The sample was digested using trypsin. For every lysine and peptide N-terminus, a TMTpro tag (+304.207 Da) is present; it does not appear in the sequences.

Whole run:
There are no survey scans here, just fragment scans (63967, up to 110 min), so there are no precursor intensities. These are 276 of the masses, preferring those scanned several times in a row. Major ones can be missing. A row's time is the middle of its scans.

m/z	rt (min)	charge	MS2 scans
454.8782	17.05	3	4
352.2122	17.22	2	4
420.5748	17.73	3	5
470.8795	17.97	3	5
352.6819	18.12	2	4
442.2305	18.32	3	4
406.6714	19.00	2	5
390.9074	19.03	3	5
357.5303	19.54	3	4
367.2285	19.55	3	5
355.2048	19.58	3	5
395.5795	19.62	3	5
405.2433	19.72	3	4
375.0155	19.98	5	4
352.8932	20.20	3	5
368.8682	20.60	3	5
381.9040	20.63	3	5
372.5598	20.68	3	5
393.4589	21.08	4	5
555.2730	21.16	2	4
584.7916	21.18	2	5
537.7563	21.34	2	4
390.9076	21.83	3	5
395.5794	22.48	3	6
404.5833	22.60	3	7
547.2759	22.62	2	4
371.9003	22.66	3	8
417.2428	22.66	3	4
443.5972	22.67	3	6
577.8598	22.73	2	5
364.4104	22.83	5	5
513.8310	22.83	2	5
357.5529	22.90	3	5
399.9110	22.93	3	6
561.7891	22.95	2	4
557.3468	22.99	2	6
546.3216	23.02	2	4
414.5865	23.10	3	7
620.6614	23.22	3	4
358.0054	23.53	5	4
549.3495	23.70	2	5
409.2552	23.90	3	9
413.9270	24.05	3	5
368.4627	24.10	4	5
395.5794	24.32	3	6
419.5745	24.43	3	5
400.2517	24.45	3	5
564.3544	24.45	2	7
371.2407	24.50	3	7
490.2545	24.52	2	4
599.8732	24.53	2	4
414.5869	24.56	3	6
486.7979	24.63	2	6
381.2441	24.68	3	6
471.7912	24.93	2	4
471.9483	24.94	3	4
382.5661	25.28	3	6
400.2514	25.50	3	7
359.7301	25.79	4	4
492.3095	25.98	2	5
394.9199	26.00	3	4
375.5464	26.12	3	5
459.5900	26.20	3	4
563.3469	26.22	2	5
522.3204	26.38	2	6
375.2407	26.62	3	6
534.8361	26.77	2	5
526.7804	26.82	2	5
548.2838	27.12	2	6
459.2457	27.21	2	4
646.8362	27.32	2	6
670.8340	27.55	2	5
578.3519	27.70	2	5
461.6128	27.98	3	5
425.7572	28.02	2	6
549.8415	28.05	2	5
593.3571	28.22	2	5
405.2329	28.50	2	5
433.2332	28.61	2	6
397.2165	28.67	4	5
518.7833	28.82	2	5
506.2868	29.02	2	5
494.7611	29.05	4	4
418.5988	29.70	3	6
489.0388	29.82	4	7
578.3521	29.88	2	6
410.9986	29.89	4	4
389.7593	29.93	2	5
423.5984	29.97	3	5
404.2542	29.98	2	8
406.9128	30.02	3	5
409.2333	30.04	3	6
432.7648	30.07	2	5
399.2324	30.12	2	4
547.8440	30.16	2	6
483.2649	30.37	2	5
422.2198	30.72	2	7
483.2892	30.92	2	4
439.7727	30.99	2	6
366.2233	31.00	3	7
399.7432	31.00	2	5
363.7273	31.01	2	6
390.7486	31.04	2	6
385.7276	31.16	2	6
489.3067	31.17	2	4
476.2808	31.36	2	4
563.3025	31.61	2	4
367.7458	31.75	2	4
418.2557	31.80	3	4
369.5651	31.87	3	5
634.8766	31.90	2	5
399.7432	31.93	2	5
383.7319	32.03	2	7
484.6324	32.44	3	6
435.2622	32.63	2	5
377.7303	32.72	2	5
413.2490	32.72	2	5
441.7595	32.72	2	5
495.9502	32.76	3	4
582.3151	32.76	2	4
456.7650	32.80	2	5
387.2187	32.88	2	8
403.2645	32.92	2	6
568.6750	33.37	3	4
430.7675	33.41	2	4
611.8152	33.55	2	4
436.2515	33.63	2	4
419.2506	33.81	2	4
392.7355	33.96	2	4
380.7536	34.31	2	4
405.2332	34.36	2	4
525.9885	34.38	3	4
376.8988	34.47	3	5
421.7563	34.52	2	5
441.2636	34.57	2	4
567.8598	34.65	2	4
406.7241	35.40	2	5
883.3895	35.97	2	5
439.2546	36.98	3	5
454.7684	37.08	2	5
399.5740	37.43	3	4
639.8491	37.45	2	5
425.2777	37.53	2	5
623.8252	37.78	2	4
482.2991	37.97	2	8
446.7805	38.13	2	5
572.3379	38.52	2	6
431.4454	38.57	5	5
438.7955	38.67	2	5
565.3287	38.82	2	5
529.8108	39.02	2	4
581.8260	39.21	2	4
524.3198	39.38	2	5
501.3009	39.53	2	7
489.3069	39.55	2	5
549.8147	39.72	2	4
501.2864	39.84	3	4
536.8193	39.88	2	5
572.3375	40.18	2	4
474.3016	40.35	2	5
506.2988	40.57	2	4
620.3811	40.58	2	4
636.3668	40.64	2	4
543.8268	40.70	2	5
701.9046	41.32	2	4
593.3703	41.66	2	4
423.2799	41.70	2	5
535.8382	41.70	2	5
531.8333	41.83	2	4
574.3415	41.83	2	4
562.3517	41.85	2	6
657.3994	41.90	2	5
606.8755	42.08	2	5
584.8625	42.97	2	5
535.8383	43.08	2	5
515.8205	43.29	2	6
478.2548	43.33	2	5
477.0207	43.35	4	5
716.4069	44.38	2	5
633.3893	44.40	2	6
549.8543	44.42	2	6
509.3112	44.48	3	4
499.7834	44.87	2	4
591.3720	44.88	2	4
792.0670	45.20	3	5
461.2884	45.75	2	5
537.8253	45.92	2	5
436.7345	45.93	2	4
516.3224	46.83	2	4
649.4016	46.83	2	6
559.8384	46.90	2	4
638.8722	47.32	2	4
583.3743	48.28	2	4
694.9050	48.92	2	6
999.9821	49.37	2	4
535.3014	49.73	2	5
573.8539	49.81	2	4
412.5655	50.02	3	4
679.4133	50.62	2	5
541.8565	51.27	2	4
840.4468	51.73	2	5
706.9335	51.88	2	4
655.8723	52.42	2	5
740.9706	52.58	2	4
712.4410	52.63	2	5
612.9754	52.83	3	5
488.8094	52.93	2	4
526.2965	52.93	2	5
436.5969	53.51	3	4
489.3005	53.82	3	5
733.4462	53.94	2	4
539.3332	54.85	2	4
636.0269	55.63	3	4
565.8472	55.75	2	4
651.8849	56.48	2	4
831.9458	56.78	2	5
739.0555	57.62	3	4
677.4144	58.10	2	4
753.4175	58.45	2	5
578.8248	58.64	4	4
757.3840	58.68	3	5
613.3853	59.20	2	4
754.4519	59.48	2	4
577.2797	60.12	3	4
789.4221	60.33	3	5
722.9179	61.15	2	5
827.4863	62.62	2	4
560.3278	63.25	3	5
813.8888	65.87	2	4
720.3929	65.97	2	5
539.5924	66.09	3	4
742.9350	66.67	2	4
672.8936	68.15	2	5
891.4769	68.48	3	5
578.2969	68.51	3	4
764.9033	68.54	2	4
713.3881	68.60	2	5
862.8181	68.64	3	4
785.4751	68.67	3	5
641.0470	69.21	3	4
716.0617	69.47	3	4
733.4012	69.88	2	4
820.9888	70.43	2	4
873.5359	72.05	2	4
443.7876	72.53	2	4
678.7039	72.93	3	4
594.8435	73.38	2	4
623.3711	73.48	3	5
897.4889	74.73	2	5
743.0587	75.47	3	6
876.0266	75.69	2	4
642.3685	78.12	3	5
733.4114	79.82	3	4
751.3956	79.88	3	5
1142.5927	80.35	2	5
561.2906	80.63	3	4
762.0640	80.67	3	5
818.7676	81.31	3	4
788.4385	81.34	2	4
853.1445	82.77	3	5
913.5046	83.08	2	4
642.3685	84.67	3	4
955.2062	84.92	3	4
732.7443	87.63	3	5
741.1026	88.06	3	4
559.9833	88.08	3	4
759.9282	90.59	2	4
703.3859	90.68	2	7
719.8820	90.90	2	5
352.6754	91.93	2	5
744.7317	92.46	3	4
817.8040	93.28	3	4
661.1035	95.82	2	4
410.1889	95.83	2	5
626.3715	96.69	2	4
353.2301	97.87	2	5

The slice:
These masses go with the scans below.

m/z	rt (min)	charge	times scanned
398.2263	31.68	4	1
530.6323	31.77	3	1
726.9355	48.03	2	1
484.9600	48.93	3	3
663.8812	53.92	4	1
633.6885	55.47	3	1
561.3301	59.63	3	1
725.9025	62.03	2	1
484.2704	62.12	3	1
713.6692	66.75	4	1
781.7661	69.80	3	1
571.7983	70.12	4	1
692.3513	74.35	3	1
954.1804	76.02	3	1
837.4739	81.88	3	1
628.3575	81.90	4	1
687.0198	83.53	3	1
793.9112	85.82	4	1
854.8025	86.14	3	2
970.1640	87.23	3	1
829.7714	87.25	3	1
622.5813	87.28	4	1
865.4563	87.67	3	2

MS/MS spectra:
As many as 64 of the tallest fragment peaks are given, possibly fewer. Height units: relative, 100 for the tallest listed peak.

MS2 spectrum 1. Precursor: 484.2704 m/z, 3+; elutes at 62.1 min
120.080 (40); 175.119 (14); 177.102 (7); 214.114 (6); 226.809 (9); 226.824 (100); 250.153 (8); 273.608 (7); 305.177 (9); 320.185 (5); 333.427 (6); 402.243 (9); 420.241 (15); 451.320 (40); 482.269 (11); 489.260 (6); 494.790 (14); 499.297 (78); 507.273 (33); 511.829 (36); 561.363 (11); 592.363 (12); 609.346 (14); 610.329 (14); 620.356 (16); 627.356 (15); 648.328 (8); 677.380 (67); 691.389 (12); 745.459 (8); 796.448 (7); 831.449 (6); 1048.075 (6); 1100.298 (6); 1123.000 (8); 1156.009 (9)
Assignments: {"y1+": 175.12, "y3+": 402.24, "y4+": 499.30, "y4++": 250.15, "y5+": 627.36, "y7+": 831.45, "b1+": 420.24, "b2+": 507.27, "b3+": 620.36, "b4+": 677.38, "y4-NH3+": 482.27, "y5-NH3+": 610.33, "b2-H2O+": 489.26, "a3+": 592.36, "imm(F)": 120.08}
Top hit: DSLGFQPNLR
Conf.: very strong, 99%
Other contenders: -

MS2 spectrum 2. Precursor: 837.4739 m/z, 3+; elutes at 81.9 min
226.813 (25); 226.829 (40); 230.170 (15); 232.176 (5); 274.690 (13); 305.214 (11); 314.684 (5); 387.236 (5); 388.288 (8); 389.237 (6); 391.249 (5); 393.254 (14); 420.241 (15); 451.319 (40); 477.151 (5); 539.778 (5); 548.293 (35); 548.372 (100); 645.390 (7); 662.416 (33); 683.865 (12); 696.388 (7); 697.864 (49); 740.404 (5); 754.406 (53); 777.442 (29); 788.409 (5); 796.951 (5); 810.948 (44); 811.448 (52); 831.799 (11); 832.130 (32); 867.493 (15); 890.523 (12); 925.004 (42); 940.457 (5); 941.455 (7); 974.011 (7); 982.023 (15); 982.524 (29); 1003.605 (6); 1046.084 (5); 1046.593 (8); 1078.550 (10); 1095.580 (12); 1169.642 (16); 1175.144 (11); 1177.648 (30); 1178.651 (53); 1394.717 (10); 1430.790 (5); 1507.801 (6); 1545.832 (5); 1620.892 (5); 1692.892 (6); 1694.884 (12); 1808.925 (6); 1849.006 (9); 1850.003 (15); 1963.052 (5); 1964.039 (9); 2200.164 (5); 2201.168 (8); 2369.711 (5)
Assignments: {"y1+": 451.32, "y2+": 548.37, "y2++": 274.69, "y3+": 662.42, "y4+": 777.44, "y5+": 890.52, "y6+": 1003.61, "y15++": 1046.08, "b1+": 420.24, "b3+": 696.39, "b6+": 1095.58, "b6++": 548.29, "b9+": 1394.72, "b9++": 697.86, "b10+": 1507.80, "b10++": 754.41, "b11+": 1620.89, "b11++": 810.95, "b12++": 867.49, "b13+": 1849.01, "b13++": 925.00, "b14+": 1963.05, "b14++": 982.02, "y3-NH3+": 645.39, "b6-NH3+": 1078.55, "b6-NH3++": 539.78, "precursor-NH3+++": 831.80, "intact tag": 305.21, "b11++ M+1": 811.45, "b14++ M+1": 982.52, "y15++ M+1": 1046.59, "b13+ M+1": 1850.00, "b14+ M+1": 1964.04}
Top hit: DYLRQDIGEILIDNPK
Conf.: very strong, 99%
Other contenders: -

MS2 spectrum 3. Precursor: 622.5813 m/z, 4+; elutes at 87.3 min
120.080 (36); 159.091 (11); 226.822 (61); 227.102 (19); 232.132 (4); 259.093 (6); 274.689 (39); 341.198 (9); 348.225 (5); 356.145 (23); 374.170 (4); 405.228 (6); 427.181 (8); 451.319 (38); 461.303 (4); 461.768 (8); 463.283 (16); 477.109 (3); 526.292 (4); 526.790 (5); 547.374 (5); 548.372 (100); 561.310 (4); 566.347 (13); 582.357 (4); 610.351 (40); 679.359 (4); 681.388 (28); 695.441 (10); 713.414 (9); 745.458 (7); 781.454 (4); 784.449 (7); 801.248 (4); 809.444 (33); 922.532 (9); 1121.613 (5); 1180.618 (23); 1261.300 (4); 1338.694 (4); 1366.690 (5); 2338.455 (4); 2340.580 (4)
Assignments: {"y1+": 451.32, "y2+": 548.37, "y2++": 274.69, "y3+": 695.44, "y3++": 348.23, "y7+": 1121.61, "y7++": 561.31, "b2+": 463.28, "b3+": 610.35, "b4+": 681.39, "b5+": 809.44, "b6+": 922.53, "b8+": 1180.62, "b9+": 1366.69, "a3+": 582.36, "a5+": 781.45, "a9+": 1338.69, "PE internal": 227.10, "EE internal": 259.09, "PEE internal": 356.15, "PEEA internal": 427.18, "imm(F)": 120.08, "imm(W)": 159.09}
Top hit: SAFAQIEEWPEEAFPK
Conf.: very strong, 99%
Other contenders: -

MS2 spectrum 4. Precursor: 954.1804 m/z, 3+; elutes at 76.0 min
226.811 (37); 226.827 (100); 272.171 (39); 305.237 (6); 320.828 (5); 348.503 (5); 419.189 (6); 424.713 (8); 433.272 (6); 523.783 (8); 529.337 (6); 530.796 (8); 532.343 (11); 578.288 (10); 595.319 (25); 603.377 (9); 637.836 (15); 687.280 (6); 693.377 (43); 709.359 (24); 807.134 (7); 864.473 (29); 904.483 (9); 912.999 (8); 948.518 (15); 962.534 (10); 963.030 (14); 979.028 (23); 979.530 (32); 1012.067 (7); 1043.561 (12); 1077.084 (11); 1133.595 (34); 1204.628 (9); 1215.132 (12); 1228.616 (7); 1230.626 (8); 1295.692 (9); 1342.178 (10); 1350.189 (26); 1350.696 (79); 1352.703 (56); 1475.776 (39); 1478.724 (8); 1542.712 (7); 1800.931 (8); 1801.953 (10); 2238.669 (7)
Assignments: {"y2+": 272.17, "y5+": 595.32, "y6+": 709.36, "y10+": 1133.60, "y11+": 1204.63, "y14+": 1475.78, "y17+": 1800.93, "y18++": 979.03, "b1+": 433.27, "b2+": 532.34, "b3+": 603.38, "b5+": 904.48, "b6++": 530.80, "b9++": 693.38, "b13++": 864.47, "b14++": 913.00, "b15++": 962.53, "b16++": 1012.07, "y5-NH3+": 578.29, "b6-NH3+": 1043.56, "b15++ M+1": 963.03, "y18++ M+1": 979.53}
Top hit: QVAWDRPLDLSAAPVVENPPEPR
Conf.: very strong, 99%
Other contenders: -

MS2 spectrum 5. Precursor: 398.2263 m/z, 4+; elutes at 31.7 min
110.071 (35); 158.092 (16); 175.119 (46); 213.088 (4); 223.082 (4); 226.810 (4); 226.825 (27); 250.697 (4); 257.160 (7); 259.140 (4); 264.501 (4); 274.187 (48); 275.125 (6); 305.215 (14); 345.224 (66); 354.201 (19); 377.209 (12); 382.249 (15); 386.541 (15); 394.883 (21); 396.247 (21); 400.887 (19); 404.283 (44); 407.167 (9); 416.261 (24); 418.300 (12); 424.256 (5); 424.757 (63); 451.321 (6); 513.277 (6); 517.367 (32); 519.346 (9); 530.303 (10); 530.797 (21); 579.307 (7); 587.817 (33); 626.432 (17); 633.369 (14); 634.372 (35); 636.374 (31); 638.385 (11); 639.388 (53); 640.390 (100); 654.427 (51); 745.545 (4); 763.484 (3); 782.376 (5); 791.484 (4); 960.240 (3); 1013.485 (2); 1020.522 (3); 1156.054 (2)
Assignments: {"y1+": 175.12, "y2+": 274.19, "y3+": 345.22, "y4+": 416.26, "y5+": 530.30, "b1+": 404.28, "b2+": 517.37, "b3+": 654.43, "b4+": 791.48, "b4++": 396.25, "b4+++": 264.50, "b5++": 424.76, "b7++": 530.80, "b7+++": 354.20, "b8++": 587.82, "y1-NH3+": 158.09, "y2-NH3+": 257.16, "y5-NH3+": 513.28, "y8-NH3+": 782.38, "b8-NH3++": 579.31, "a3+": 626.43, "PD internal": 213.09, "HH internal": 275.13, "HGPD internal": 407.17, "imm(H)": 110.07, "intact tag": 305.22}
Top hit: VLHHGPDNAAVR
Conf.: very strong, 99%
Other contenders: -

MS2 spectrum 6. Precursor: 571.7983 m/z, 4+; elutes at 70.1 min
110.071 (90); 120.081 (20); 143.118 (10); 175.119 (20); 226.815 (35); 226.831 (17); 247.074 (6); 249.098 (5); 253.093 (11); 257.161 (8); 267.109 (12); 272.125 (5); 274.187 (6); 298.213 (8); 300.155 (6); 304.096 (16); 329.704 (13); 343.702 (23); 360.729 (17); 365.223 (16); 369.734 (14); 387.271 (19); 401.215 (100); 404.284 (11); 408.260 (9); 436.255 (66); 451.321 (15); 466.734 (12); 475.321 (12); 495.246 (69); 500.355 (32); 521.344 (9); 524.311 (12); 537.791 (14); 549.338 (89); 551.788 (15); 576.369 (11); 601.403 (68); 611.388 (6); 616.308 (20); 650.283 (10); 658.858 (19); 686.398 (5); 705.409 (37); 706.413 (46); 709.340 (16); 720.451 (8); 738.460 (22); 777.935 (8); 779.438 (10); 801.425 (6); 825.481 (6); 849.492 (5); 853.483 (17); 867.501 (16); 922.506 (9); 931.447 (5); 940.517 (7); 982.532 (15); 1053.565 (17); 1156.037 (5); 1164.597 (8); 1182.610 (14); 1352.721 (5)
Assignments: {"y1+": 175.12, "y2+": 274.19, "y3+": 387.27, "y4+": 500.36, "y5+": 601.40, "y6+": 738.46, "y6++": 369.73, "y7+": 867.50, "y8+": 982.53, "y9+": 1053.57, "y10+": 1182.61, "y12+": 1352.72, "b1+": 436.26, "b2+": 549.34, "b3+": 686.40, "b3++": 343.70, "b4+": 801.43, "b4++": 401.22, "b5++": 466.73, "b6++": 495.25, "b7++": 551.79, "b8++": 616.31, "b10++": 709.34, "y2-NH3+": 257.16, "y6-H2O+": 720.45, "y6-H2O++": 360.73, "y7-H2O+": 849.49, "y10-H2O+": 1164.60, "a1+": 408.26, "a2+": 521.34, "DM internal": 247.07, "EH-H2O internal": 249.10, "HD internal": 253.09, "EH internal": 267.11, "GIE internal": 300.16, "DMG internal": 304.10, "imm(H)": 110.07}
Top hit: MLHDMGIEADEHTLIVR
Conf.: very strong, 99%
Other contenders: -

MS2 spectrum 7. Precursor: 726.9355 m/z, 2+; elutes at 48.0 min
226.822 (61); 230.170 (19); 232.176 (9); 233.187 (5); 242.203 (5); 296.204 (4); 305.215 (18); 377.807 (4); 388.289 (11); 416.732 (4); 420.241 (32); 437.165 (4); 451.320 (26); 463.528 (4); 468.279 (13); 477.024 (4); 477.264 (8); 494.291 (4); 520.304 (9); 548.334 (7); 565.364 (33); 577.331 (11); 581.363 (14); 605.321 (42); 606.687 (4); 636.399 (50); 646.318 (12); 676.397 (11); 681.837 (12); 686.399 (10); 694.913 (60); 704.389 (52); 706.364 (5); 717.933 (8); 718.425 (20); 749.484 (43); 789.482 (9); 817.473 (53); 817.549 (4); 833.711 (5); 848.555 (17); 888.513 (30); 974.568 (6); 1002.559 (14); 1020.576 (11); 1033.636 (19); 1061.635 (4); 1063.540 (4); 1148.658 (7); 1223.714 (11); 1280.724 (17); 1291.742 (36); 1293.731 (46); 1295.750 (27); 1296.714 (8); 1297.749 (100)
Assignments: {"y1+": 451.32, "y2+": 565.36, "y3+": 636.40, "y4+": 749.48, "y5+": 848.56, "y7+": 1033.64, "b1+": 420.24, "b2+": 477.26, "b3+": 605.32, "b4+": 704.39, "b5+": 817.47, "b6+": 888.51, "b7+": 1002.56, "y2-NH3+": 548.33, "a3+": 577.33, "a4+": 676.40, "a5+": 789.48, "precursor-H2O++": 717.93, "precursor-NH3++": 718.43, "intact tag": 305.22}
Top hit: DGQVLANK
Conf.: very strong, 99%
Other contenders: -

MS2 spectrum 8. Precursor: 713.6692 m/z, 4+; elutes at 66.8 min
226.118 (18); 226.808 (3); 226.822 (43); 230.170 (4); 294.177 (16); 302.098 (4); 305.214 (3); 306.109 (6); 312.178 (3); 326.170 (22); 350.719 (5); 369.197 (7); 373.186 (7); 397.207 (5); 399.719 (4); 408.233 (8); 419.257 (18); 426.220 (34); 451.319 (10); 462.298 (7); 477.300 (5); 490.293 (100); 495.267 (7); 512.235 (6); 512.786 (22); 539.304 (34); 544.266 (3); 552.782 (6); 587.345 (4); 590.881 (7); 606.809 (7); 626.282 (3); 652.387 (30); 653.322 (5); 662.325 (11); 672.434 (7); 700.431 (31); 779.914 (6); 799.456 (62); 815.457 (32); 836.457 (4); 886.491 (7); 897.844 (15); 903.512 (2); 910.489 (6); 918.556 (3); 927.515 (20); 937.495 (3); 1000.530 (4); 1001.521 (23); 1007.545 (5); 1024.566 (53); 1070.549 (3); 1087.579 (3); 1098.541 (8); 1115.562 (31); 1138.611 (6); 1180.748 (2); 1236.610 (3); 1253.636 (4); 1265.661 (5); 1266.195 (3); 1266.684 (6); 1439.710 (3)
Assignments: {"y1+": 451.32, "y5+": 1180.75, "y5++": 590.88, "y12++": 1007.55, "b3++": 477.30, "b8++": 779.91, "b9++": 836.46, "intact tag": 305.21}
Top hit: TKDLDFDDLPAEKK
Conf.: strong, 90%
Other contenders: -
Probable co-eluting peptide: NAPIDADNPQFLLGGHR [z=3] - y2+ 312.18, y3+ 369.20, y4+ 426.22, b2+ 490.29, y5+ 539.30, b3+ 587.35, y6+ 652.39, b4+ 700.43, y7+ 799.46, b5+ 815.46, b6+ 886.49, y8+ 927.52, b7+ 1001.52, y9+ 1024.57, b8+ 1115.56, y10+ 1138.61, y11+ 1253.64, y13+ 1439.71

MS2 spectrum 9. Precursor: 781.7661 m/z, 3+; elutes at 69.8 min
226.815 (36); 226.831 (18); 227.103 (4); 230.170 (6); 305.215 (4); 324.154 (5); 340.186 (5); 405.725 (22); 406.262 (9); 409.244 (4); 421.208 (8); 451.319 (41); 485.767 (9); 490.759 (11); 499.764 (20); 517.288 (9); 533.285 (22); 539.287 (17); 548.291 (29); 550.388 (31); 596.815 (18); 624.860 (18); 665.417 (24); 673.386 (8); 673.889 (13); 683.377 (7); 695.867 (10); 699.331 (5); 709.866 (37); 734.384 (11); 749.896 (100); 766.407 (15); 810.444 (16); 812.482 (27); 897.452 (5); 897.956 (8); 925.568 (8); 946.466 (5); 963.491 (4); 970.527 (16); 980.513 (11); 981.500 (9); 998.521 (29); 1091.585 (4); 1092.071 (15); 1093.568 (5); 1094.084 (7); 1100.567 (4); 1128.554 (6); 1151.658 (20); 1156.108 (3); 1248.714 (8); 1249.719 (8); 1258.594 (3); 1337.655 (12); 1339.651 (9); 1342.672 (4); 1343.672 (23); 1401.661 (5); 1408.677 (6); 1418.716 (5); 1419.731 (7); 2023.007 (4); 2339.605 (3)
Assignments: {"y1+": 451.32, "y2+": 550.39, "y3+": 665.42, "y4+": 812.48, "y5+": 925.57, "y7+": 1151.66, "y8+": 1248.71, "y8++": 624.86, "y9++": 673.39, "b4+": 810.44, "b4++": 405.73, "b6+": 998.52, "b6++": 499.76, "b7++": 548.29, "b8++": 596.82, "b10+": 1418.72, "b10++": 709.87, "b11++": 766.41, "b13++": 897.45, "b6-H2O+": 980.51, "b6-NH3+": 981.50, "b6-H2O++": 490.76, "b7-H2O++": 539.29, "a6+": 970.53, "PE internal": 227.10, "PPE internal": 324.15, "PEI internal": 340.19, "PPPE internal": 421.21, "PPEIFD internal": 699.33, "intact tag": 305.22, "y9++ M+1": 673.89, "b13++ M+1": 897.96, "y8+ M+1": 1249.72, "b10+ M+1": 1419.73}
Top hit: RYADTSPPPEIFDVK
Conf.: very strong, 99%
Other contenders: -

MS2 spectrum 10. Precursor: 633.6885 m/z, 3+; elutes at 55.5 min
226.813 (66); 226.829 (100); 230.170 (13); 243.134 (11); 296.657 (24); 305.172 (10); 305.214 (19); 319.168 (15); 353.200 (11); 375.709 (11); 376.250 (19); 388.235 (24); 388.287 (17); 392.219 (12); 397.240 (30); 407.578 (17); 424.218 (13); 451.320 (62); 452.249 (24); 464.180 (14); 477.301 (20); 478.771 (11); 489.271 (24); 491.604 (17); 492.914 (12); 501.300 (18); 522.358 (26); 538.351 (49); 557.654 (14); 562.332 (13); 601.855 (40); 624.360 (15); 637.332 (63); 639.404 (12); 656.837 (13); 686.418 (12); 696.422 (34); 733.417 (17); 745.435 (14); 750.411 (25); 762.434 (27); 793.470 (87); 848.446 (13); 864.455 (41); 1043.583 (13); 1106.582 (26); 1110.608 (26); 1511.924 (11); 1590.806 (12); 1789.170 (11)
Assignments: {"y1+": 451.32, "y2+": 538.35, "y3+": 639.40, "y4+": 696.42, "y5+": 793.47, "y5++": 397.24, "b1+": 452.25, "b3+": 637.33, "b4+": 750.41, "b5+": 864.46, "b7+": 1106.58, "y5-H2O++": 388.24, "b4-CH4SO+": 686.42, "intact tag": 305.21}
Top hit: M[+15.9949]ANINLEPGTSK
Conf.: very strong, 99%
Other contenders: -

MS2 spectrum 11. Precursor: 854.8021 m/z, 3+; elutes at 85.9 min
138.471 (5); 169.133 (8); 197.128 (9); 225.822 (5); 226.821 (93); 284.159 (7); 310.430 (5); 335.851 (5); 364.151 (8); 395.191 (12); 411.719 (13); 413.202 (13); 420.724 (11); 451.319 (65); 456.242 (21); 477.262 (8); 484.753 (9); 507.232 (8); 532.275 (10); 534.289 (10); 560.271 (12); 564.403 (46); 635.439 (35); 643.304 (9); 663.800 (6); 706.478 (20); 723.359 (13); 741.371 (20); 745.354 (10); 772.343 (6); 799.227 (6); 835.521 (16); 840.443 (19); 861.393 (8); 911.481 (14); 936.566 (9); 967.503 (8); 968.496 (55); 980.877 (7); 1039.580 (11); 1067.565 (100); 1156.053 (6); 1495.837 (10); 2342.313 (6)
Assignments: {"y1+": 451.32, "y2+": 564.40, "y3+": 635.44, "y4+": 706.48, "y5+": 835.52, "y6+": 936.57, "y11+": 1495.84, "b2+": 477.26, "b4+": 741.37, "b5+": 840.44, "b6+": 911.48, "b7+": 968.50, "b8+": 1067.57, "b4-H2O+": 723.36, "VP-CO internal": 169.13, "VP internal": 197.13, "PVS internal": 284.16, "SEF internal": 364.15, "PVSE internal": 413.20, "PVSEF internal": 560.27}
Top hit: GDYTVAGVPVSEFTEAALK
Conf.: very strong, 99%
Other contenders: -

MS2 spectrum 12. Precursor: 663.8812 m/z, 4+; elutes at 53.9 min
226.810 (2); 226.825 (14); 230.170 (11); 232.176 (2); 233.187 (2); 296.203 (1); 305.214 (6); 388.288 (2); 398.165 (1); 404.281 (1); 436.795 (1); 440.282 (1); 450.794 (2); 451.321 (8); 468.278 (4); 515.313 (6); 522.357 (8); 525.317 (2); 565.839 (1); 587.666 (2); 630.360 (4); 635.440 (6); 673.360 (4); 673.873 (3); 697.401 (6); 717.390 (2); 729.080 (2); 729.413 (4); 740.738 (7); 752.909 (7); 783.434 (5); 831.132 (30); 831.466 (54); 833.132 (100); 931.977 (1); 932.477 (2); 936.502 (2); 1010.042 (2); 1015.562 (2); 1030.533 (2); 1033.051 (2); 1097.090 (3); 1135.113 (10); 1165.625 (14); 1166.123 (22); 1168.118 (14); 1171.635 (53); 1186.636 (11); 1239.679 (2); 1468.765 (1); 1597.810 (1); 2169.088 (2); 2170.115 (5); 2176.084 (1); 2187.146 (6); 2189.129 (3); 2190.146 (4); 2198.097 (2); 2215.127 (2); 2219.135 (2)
Assignments: {"y1+": 451.32, "y2+": 522.36, "y3+": 635.44, "y6++": 525.32, "y10++": 697.40, "y14+++": 729.08, "b1+": 468.28, "b2++": 450.79, "b3++": 515.31, "b4++": 565.84, "b5++": 630.36, "b6++": 673.87, "b7++": 717.39, "b8++": 752.91, "b12+++": 673.36, "b11-NH3++": 936.50, "a1+": 440.28, "intact tag": 305.21, "y14+++ M+1": 729.41}
Top hit: YKETESSAVREELAK
Conf.: strong, 90%
Other contenders: -

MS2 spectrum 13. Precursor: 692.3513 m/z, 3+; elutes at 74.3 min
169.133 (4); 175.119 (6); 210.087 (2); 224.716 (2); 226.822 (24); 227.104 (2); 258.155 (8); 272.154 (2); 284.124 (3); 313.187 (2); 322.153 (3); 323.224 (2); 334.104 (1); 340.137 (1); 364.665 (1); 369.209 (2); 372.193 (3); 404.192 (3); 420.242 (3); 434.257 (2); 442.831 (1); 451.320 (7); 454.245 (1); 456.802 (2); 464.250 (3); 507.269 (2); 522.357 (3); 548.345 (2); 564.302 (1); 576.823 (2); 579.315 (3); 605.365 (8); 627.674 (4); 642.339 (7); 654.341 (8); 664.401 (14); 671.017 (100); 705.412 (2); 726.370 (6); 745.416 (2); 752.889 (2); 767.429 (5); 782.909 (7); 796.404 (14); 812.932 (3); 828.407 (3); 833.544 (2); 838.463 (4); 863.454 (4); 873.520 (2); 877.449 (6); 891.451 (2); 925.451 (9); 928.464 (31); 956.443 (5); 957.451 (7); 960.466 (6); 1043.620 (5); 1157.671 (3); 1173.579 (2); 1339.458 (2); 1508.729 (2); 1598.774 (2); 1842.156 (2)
Assignments: {"y1+": 175.12, "y2+": 322.15, "y6++": 404.19, "y14++": 828.41, "b1+": 420.24, "b2+": 507.27, "b3+": 654.34, "b4+": 767.43, "b5+": 838.46, "b12++": 812.93, "b13++": 877.45, "y2-CH4SO+": 258.16, "y6-CH4SO++": 372.19, "y10-CH4SO+": 1173.58, "y14-CH4SO++": 796.40, "precursor-CH4SO+++": 671.02}
Top hit: DSFLASLTEAEREM[+15.9949]R
Conf.: strong, 90%
Other contenders: -

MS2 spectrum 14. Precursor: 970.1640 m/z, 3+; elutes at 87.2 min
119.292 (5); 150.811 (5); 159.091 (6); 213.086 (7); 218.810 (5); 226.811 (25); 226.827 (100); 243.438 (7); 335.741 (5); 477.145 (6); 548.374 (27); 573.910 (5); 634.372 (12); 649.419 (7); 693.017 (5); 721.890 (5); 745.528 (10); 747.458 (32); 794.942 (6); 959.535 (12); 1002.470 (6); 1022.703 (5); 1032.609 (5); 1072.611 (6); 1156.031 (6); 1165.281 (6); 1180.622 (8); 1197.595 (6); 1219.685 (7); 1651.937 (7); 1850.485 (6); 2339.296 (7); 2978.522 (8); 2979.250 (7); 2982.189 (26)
Assignments: {"y2+": 548.37, "y3+": 649.42, "b3+": 634.37, "b4+": 747.46, "b6+": 959.54, "b7+": 1072.61, "b8+": 1219.69}
Top hit: TVELPDLFIGEM[+15.9949]DYDSNTPK
Conf.: strong, 90%
Other contenders: -

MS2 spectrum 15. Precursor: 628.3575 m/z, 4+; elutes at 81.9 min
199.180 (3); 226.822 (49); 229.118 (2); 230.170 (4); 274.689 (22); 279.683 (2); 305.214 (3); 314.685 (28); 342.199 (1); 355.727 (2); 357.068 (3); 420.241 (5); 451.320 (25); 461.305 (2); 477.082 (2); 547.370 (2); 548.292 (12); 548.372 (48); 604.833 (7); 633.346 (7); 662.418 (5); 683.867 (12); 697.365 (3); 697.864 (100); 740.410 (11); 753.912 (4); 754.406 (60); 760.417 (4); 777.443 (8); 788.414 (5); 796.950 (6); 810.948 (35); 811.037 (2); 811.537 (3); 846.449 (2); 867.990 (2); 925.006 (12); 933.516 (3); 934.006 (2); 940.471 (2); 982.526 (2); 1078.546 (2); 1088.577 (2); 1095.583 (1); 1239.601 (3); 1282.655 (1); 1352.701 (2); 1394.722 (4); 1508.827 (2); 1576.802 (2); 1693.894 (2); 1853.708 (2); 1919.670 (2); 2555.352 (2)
Same neutral mass as scan 2, at another charge and at about the same time. Recurring here: that scan's b10++, b11++, b13++, y1+, y2+, y2++, y3+ and y4+.
Assignments: {"y1+": 451.32, "y2+": 548.37, "y2++": 274.69, "y3+": 662.42, "y4+": 777.44, "b1+": 420.24, "b6+": 1095.58, "b6++": 548.29, "b7++": 604.83, "b8++": 633.35, "b9+": 1394.72, "b9++": 697.86, "b10++": 754.41, "b11++": 810.95, "b13++": 925.01, "y4-NH3+": 760.42, "b6-NH3+": 1078.55, "DI internal": 229.12, "intact tag": 305.21}
Top hit: DYLRQDIGEILIDNPK
Conf.: very strong, 99%
Other contenders: -

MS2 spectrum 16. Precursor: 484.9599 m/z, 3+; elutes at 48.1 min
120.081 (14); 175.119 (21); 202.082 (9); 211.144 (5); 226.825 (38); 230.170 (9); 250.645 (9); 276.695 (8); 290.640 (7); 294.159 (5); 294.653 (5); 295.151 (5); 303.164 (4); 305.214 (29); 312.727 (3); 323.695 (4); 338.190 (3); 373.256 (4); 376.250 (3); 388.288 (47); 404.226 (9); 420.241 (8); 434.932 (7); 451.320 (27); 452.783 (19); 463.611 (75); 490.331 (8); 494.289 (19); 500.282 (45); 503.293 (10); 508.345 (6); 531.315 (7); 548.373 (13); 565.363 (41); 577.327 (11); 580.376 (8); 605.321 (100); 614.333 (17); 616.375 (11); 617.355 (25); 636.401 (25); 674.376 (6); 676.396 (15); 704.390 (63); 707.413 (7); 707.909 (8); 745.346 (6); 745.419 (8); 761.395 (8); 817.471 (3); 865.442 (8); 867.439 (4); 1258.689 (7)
The same neutral mass as scan 7, at another charge and at about the same time. Recurring here: that scan's b1+, b3+, b4+, b5+, y1+, y2+ and y3+.
Assignments: {"y1+": 451.32, "y2+": 565.36, "y3+": 636.40, "b1+": 420.24, "b3+": 605.32, "b4+": 704.39, "b5+": 817.47, "a3+": 577.33, "a4+": 676.40, "intact tag": 305.21}
Top hit: DGQVLANK
Conf.: very strong, 99%
Other contenders: -

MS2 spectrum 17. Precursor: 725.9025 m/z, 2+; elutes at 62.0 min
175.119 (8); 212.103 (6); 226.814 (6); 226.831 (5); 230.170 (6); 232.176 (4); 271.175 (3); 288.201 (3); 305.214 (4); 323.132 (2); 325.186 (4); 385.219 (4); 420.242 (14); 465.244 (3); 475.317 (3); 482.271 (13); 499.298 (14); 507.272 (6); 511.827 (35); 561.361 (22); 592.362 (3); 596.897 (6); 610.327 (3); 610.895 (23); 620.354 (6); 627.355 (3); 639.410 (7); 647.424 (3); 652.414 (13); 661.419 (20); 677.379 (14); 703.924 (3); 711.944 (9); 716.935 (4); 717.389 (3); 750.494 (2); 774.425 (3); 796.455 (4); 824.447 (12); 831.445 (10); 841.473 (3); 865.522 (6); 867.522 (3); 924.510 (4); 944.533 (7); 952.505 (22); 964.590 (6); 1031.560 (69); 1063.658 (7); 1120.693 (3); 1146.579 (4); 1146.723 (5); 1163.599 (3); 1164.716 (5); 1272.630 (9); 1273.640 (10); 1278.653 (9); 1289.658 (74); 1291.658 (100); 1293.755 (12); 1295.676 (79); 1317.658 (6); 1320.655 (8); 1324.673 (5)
Same neutral mass as scan 1, in a different charge state and at about the same time. The peaks in common include scan 1's b1+, b2+, b3+, b4+, y1+, y4+, y5+ and y7+.
Assignments: {"y1+": 175.12, "y2+": 288.20, "y4+": 499.30, "y5+": 627.36, "y6+": 774.43, "y7+": 831.45, "y8+": 944.53, "y9+": 1031.56, "b1+": 420.24, "b2+": 507.27, "b3+": 620.35, "b4+": 677.38, "b5+": 824.45, "b6+": 952.51, "b8+": 1163.60, "y2-NH3+": 271.18, "y3-NH3+": 385.22, "y4-NH3+": 482.27, "y5-NH3+": 610.33, "b8-NH3+": 1146.58, "a3+": 592.36, "a5+": 796.46, "a6+": 924.51, "precursor-NH3++": 717.39, "PNL internal": 325.19, "intact tag": 305.21}
Top hit: DSLGFQPNLR
Conf.: very strong, 99%
Other contenders: -

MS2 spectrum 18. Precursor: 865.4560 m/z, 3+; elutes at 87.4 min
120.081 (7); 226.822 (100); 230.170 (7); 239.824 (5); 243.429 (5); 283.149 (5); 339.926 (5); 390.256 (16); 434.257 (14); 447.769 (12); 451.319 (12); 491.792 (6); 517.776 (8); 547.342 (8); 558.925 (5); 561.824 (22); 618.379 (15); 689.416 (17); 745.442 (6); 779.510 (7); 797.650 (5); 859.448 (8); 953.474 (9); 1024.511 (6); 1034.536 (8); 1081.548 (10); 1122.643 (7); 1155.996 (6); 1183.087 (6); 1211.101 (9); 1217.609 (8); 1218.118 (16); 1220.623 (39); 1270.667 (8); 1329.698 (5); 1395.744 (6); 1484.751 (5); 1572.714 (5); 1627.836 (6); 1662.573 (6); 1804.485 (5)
Assignments: {"y1+": 451.32, "y4+": 779.51, "y4++": 390.26, "y5++": 447.77, "y7+": 1122.64, "y7++": 561.82, "y10+": 1395.74, "y14++": 953.47, "y16++": 1024.51, "b1+": 434.26, "b2+": 547.34, "b3+": 618.38, "b4+": 689.42, "b9+": 1270.67, "b7-H2O+": 1034.54, "precursor-H2O+++": 859.45, "imm(F)": 120.08}
Top hit: ELAAFSQ[+0.9840]FASDLDDATRK
Conf.: strong, 95%
Other contenders: -

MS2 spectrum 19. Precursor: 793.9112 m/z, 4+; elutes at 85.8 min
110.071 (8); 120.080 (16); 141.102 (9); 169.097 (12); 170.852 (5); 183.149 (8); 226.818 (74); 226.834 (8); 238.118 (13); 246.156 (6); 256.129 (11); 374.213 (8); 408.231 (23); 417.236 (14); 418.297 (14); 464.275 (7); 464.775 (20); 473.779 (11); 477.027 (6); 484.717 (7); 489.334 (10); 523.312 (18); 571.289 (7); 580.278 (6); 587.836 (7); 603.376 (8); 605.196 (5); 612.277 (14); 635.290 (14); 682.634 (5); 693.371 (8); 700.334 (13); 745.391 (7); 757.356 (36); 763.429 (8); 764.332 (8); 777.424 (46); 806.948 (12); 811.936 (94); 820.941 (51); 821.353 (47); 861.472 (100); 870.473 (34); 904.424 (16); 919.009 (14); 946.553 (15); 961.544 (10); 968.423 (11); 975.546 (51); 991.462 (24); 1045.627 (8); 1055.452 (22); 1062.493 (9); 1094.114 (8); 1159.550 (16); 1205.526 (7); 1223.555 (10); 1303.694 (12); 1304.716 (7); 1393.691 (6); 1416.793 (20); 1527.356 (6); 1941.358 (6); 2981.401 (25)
Assignments: {"y2+": 246.16, "y3+": 374.21, "y5+": 635.29, "y6+": 764.33, "y7+": 821.35, "y8+": 968.42, "y8++": 484.72, "y9+": 1055.45, "y11+": 1223.56, "y11++": 612.28, "b1+": 418.30, "b2+": 489.33, "b3+": 603.38, "b6+": 946.55, "b7+": 1045.63, "b9+": 1303.69, "b10+": 1416.79, "b11++": 777.42, "b12++": 820.94, "b13++": 870.47, "b14++": 919.01, "b15++": 975.55, "y5-CH4SO+": 571.29, "y6-CH4SO+": 700.33, "y7-CH4SO+": 757.36, "y8-CH4SO+": 904.42, "y10-CH4SO+": 1062.49, "y11-CH4SO+": 1159.55, "y11-H2O+": 1205.53, "y11-CH4SO++": 580.28, "y18-NH3++": 991.46, "b12-H2O++": 811.94, "b13-H2O++": 861.47, "b18-H2O++": 1094.11, "PA-CO internal": 141.10, "PA internal": 169.10, "PAS-H2O internal": 238.12, "PAS internal": 256.13, "imm(H)": 110.07, "imm(F)": 120.08}
Top hit: LANETLVEELHSVPLPASFGENM[+15.9949]QAR
Conf.: very strong, 99%
Other contenders: -

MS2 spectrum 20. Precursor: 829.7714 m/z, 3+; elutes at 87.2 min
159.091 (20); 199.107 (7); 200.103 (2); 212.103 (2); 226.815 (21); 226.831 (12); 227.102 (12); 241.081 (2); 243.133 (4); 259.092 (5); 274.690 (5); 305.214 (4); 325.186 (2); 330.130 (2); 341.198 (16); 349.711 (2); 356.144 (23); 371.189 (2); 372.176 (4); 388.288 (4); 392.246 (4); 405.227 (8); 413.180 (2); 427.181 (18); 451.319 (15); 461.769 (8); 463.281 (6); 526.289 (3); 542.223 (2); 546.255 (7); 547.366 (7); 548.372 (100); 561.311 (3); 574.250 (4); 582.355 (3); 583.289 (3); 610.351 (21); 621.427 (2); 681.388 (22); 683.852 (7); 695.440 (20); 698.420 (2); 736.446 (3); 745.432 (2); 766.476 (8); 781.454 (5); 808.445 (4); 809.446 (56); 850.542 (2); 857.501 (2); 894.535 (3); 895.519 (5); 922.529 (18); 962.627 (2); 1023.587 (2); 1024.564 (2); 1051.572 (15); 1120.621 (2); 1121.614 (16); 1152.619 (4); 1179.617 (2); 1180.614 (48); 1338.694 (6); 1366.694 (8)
Same neutral mass as scan 3, at another charge and at about the same time. Recurring here: scan 3's b8+, b9+, y1+, y2+, y2++, y3+, y7+ and y7++.
Assignments: {"y1+": 451.32, "y2+": 548.37, "y2++": 274.69, "y3+": 695.44, "y4+": 766.48, "y5+": 895.52, "y6+": 1024.56, "y7+": 1121.61, "y7++": 561.31, "b1+": 392.25, "b2+": 463.28, "b3+": 610.35, "b4+": 681.39, "b5+": 809.45, "b6+": 922.53, "b7+": 1051.57, "b8+": 1180.61, "b9+": 1366.69, "a3+": 582.36, "a5+": 781.45, "a6+": 894.54, "a8+": 1152.62, "a9+": 1338.69, "PE-CO internal": 199.11, "AQ internal": 200.10, "PE internal": 227.10, "EE-H2O internal": 241.08, "IE internal": 243.13, "EE internal": 259.09, "EEA internal": 330.13, "PEE internal": 356.14, "QIE internal": 371.19, "IEE internal": 372.18, "EWP internal": 413.18, "PEEA internal": 427.18, "EEWP internal": 542.22, "PEEAF internal": 574.25, "imm(W)": 159.09, "intact tag": 305.21}
Top hit: SAFAQIEEWPEEAFPK
Conf.: very strong, 99%
Other contenders: -

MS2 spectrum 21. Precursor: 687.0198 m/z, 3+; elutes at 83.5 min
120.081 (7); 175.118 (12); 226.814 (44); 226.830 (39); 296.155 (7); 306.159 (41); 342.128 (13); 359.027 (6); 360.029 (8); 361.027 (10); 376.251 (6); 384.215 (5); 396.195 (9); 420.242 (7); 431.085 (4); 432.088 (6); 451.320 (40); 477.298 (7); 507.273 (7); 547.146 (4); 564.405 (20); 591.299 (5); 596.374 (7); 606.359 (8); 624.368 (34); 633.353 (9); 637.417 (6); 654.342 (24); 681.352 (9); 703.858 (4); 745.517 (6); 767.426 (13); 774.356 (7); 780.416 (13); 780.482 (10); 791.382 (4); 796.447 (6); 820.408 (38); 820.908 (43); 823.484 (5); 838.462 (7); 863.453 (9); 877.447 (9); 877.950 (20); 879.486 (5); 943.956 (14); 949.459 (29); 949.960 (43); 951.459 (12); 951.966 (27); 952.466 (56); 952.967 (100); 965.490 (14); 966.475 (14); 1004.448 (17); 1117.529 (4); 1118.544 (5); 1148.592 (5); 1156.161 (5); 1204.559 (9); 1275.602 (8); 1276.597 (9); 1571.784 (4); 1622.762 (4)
Relative to scan 13, the neutral mass is about 15.99 Da lighter. Shared peaks include scan 13's b1+, b2+, b3+, b4+, b5+, b13++ and y1+. Shifted by that mass, divided by the ion's charge: that scan's y2+ to 306.16, y6++ to 396.20, y14++ to 820.41.
Assignments: {"y1+": 175.12, "y2+": 306.16, "y4+": 591.30, "y4++": 296.16, "y6+": 791.38, "y6++": 396.20, "y14++": 820.41, "b1+": 420.24, "b2+": 507.27, "b3+": 654.34, "b4+": 767.43, "b5+": 838.46, "b13++": 877.45, "y6-NH3+": 774.36, "y8-NH3+": 1004.45, "y9-NH3+": 1117.53, "y10-NH3+": 1204.56, "y11-NH3+": 1275.60, "imm(F)": 120.08, "y14++ M+1": 820.91, "y11-NH3+ M+1": 1276.60}
Top hit: DSFLASLTEAEREMR
Conf.: very strong, 99%
Other contenders: -

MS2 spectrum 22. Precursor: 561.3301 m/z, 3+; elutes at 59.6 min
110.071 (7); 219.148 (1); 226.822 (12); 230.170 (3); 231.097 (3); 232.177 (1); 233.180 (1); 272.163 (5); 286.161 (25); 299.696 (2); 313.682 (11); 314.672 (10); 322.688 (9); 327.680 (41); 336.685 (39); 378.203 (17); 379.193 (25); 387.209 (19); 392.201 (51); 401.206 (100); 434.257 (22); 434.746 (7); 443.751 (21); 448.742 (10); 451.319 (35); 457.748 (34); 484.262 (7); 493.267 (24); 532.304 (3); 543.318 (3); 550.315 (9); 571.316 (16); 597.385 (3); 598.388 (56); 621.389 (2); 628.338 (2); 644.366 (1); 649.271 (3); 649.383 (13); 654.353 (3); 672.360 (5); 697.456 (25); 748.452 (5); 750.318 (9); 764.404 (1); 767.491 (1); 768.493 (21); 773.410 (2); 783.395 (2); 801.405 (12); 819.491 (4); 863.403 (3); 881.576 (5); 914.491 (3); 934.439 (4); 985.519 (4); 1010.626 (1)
Assignments: {"y1+": 451.32, "y2+": 598.39, "y2++": 299.70, "y3+": 697.46, "y4+": 768.49, "y5+": 881.58, "y6+": 1010.63, "b1+": 434.26, "b2+": 571.32, "b2++": 286.16, "b3+": 672.36, "b3++": 336.69, "b4+": 801.41, "b4++": 401.21, "b5+": 914.49, "b5++": 457.75, "b6+": 985.52, "b6++": 493.27, "b3-H2O+": 654.35, "b3-H2O++": 327.68, "b4-H2O+": 783.40, "b4-H2O++": 392.20, "b5-H2O++": 448.74, "b6-H2O++": 484.26, "a2+": 543.32, "a3+": 644.37, "a4+": 773.41, "TE internal": 231.10, "imm(H)": 110.07}
Top hit: EHTEIAVFK
Conf.: very strong, 99%
Other contenders: -
Probable co-eluting peptide: GSTVVAITNDMNR [z=3] - b3+ 550.32, y5+ 649.27, b4+ 649.38, b5+ 748.45, y6+ 750.32, b6+ 819.49, y7+ 863.40, y8+ 934.44

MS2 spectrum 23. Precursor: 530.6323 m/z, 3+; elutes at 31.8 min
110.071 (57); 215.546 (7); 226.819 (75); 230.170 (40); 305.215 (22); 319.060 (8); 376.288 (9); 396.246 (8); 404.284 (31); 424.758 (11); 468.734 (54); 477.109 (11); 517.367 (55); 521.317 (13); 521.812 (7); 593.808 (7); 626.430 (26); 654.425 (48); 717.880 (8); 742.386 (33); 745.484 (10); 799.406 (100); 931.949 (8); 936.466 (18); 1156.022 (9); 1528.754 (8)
Same neutral mass as scan 5, in a different charge state and at about the same time. Recurring here: that scan's b1+, b2+, b3+, b4++ and b5++.
Assignments: {"y7+": 742.39, "y8+": 799.41, "y9+": 936.47, "y9++": 468.73, "y11++": 593.81, "b1+": 404.28, "b2+": 517.37, "b3+": 654.43, "b4++": 396.25, "b5++": 424.76, "a1+": 376.29, "a3+": 626.43, "imm(H)": 110.07, "intact tag": 305.22}
Top hit: VLHHGPDNAAVR
Conf.: strong, 90%
Other contenders: -

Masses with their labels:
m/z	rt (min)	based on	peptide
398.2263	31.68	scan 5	VLHHGPDNAAVR
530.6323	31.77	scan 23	VLHHGPDNAAVR
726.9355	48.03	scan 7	DGQVLANK
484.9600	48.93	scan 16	DGQVLANK
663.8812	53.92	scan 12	YKETESSAVREELAK
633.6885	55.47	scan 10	M[+15.9949]ANINLEPGTSK
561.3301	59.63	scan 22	EHTEIAVFK
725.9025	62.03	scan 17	DSLGFQPNLR
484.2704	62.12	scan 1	DSLGFQPNLR
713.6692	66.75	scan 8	TKDLDFDDLPAEKK
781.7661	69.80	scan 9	RYADTSPPPEIFDVK
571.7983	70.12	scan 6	MLHDMGIEADEHTLIVR
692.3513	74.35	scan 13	DSFLASLTEAEREM[+15.9949]R
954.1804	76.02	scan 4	QVAWDRPLDLSAAPVVENPPEPR
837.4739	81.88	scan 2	DYLRQDIGEILIDNPK
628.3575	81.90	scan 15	DYLRQDIGEILIDNPK
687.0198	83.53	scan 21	DSFLASLTEAEREMR
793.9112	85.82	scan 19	LANETLVEELHSVPLPASFGENM[+15.9949]QAR
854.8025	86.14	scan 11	GDYTVAGVPVSEFTEAALK
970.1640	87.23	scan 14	TVELPDLFIGEM[+15.9949]DYDSNTPK
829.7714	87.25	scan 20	SAFAQIEEWPEEAFPK
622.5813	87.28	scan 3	SAFAQIEEWPEEAFPK
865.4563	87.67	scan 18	ELAAFSQ[+0.9840]FASDLDDATRK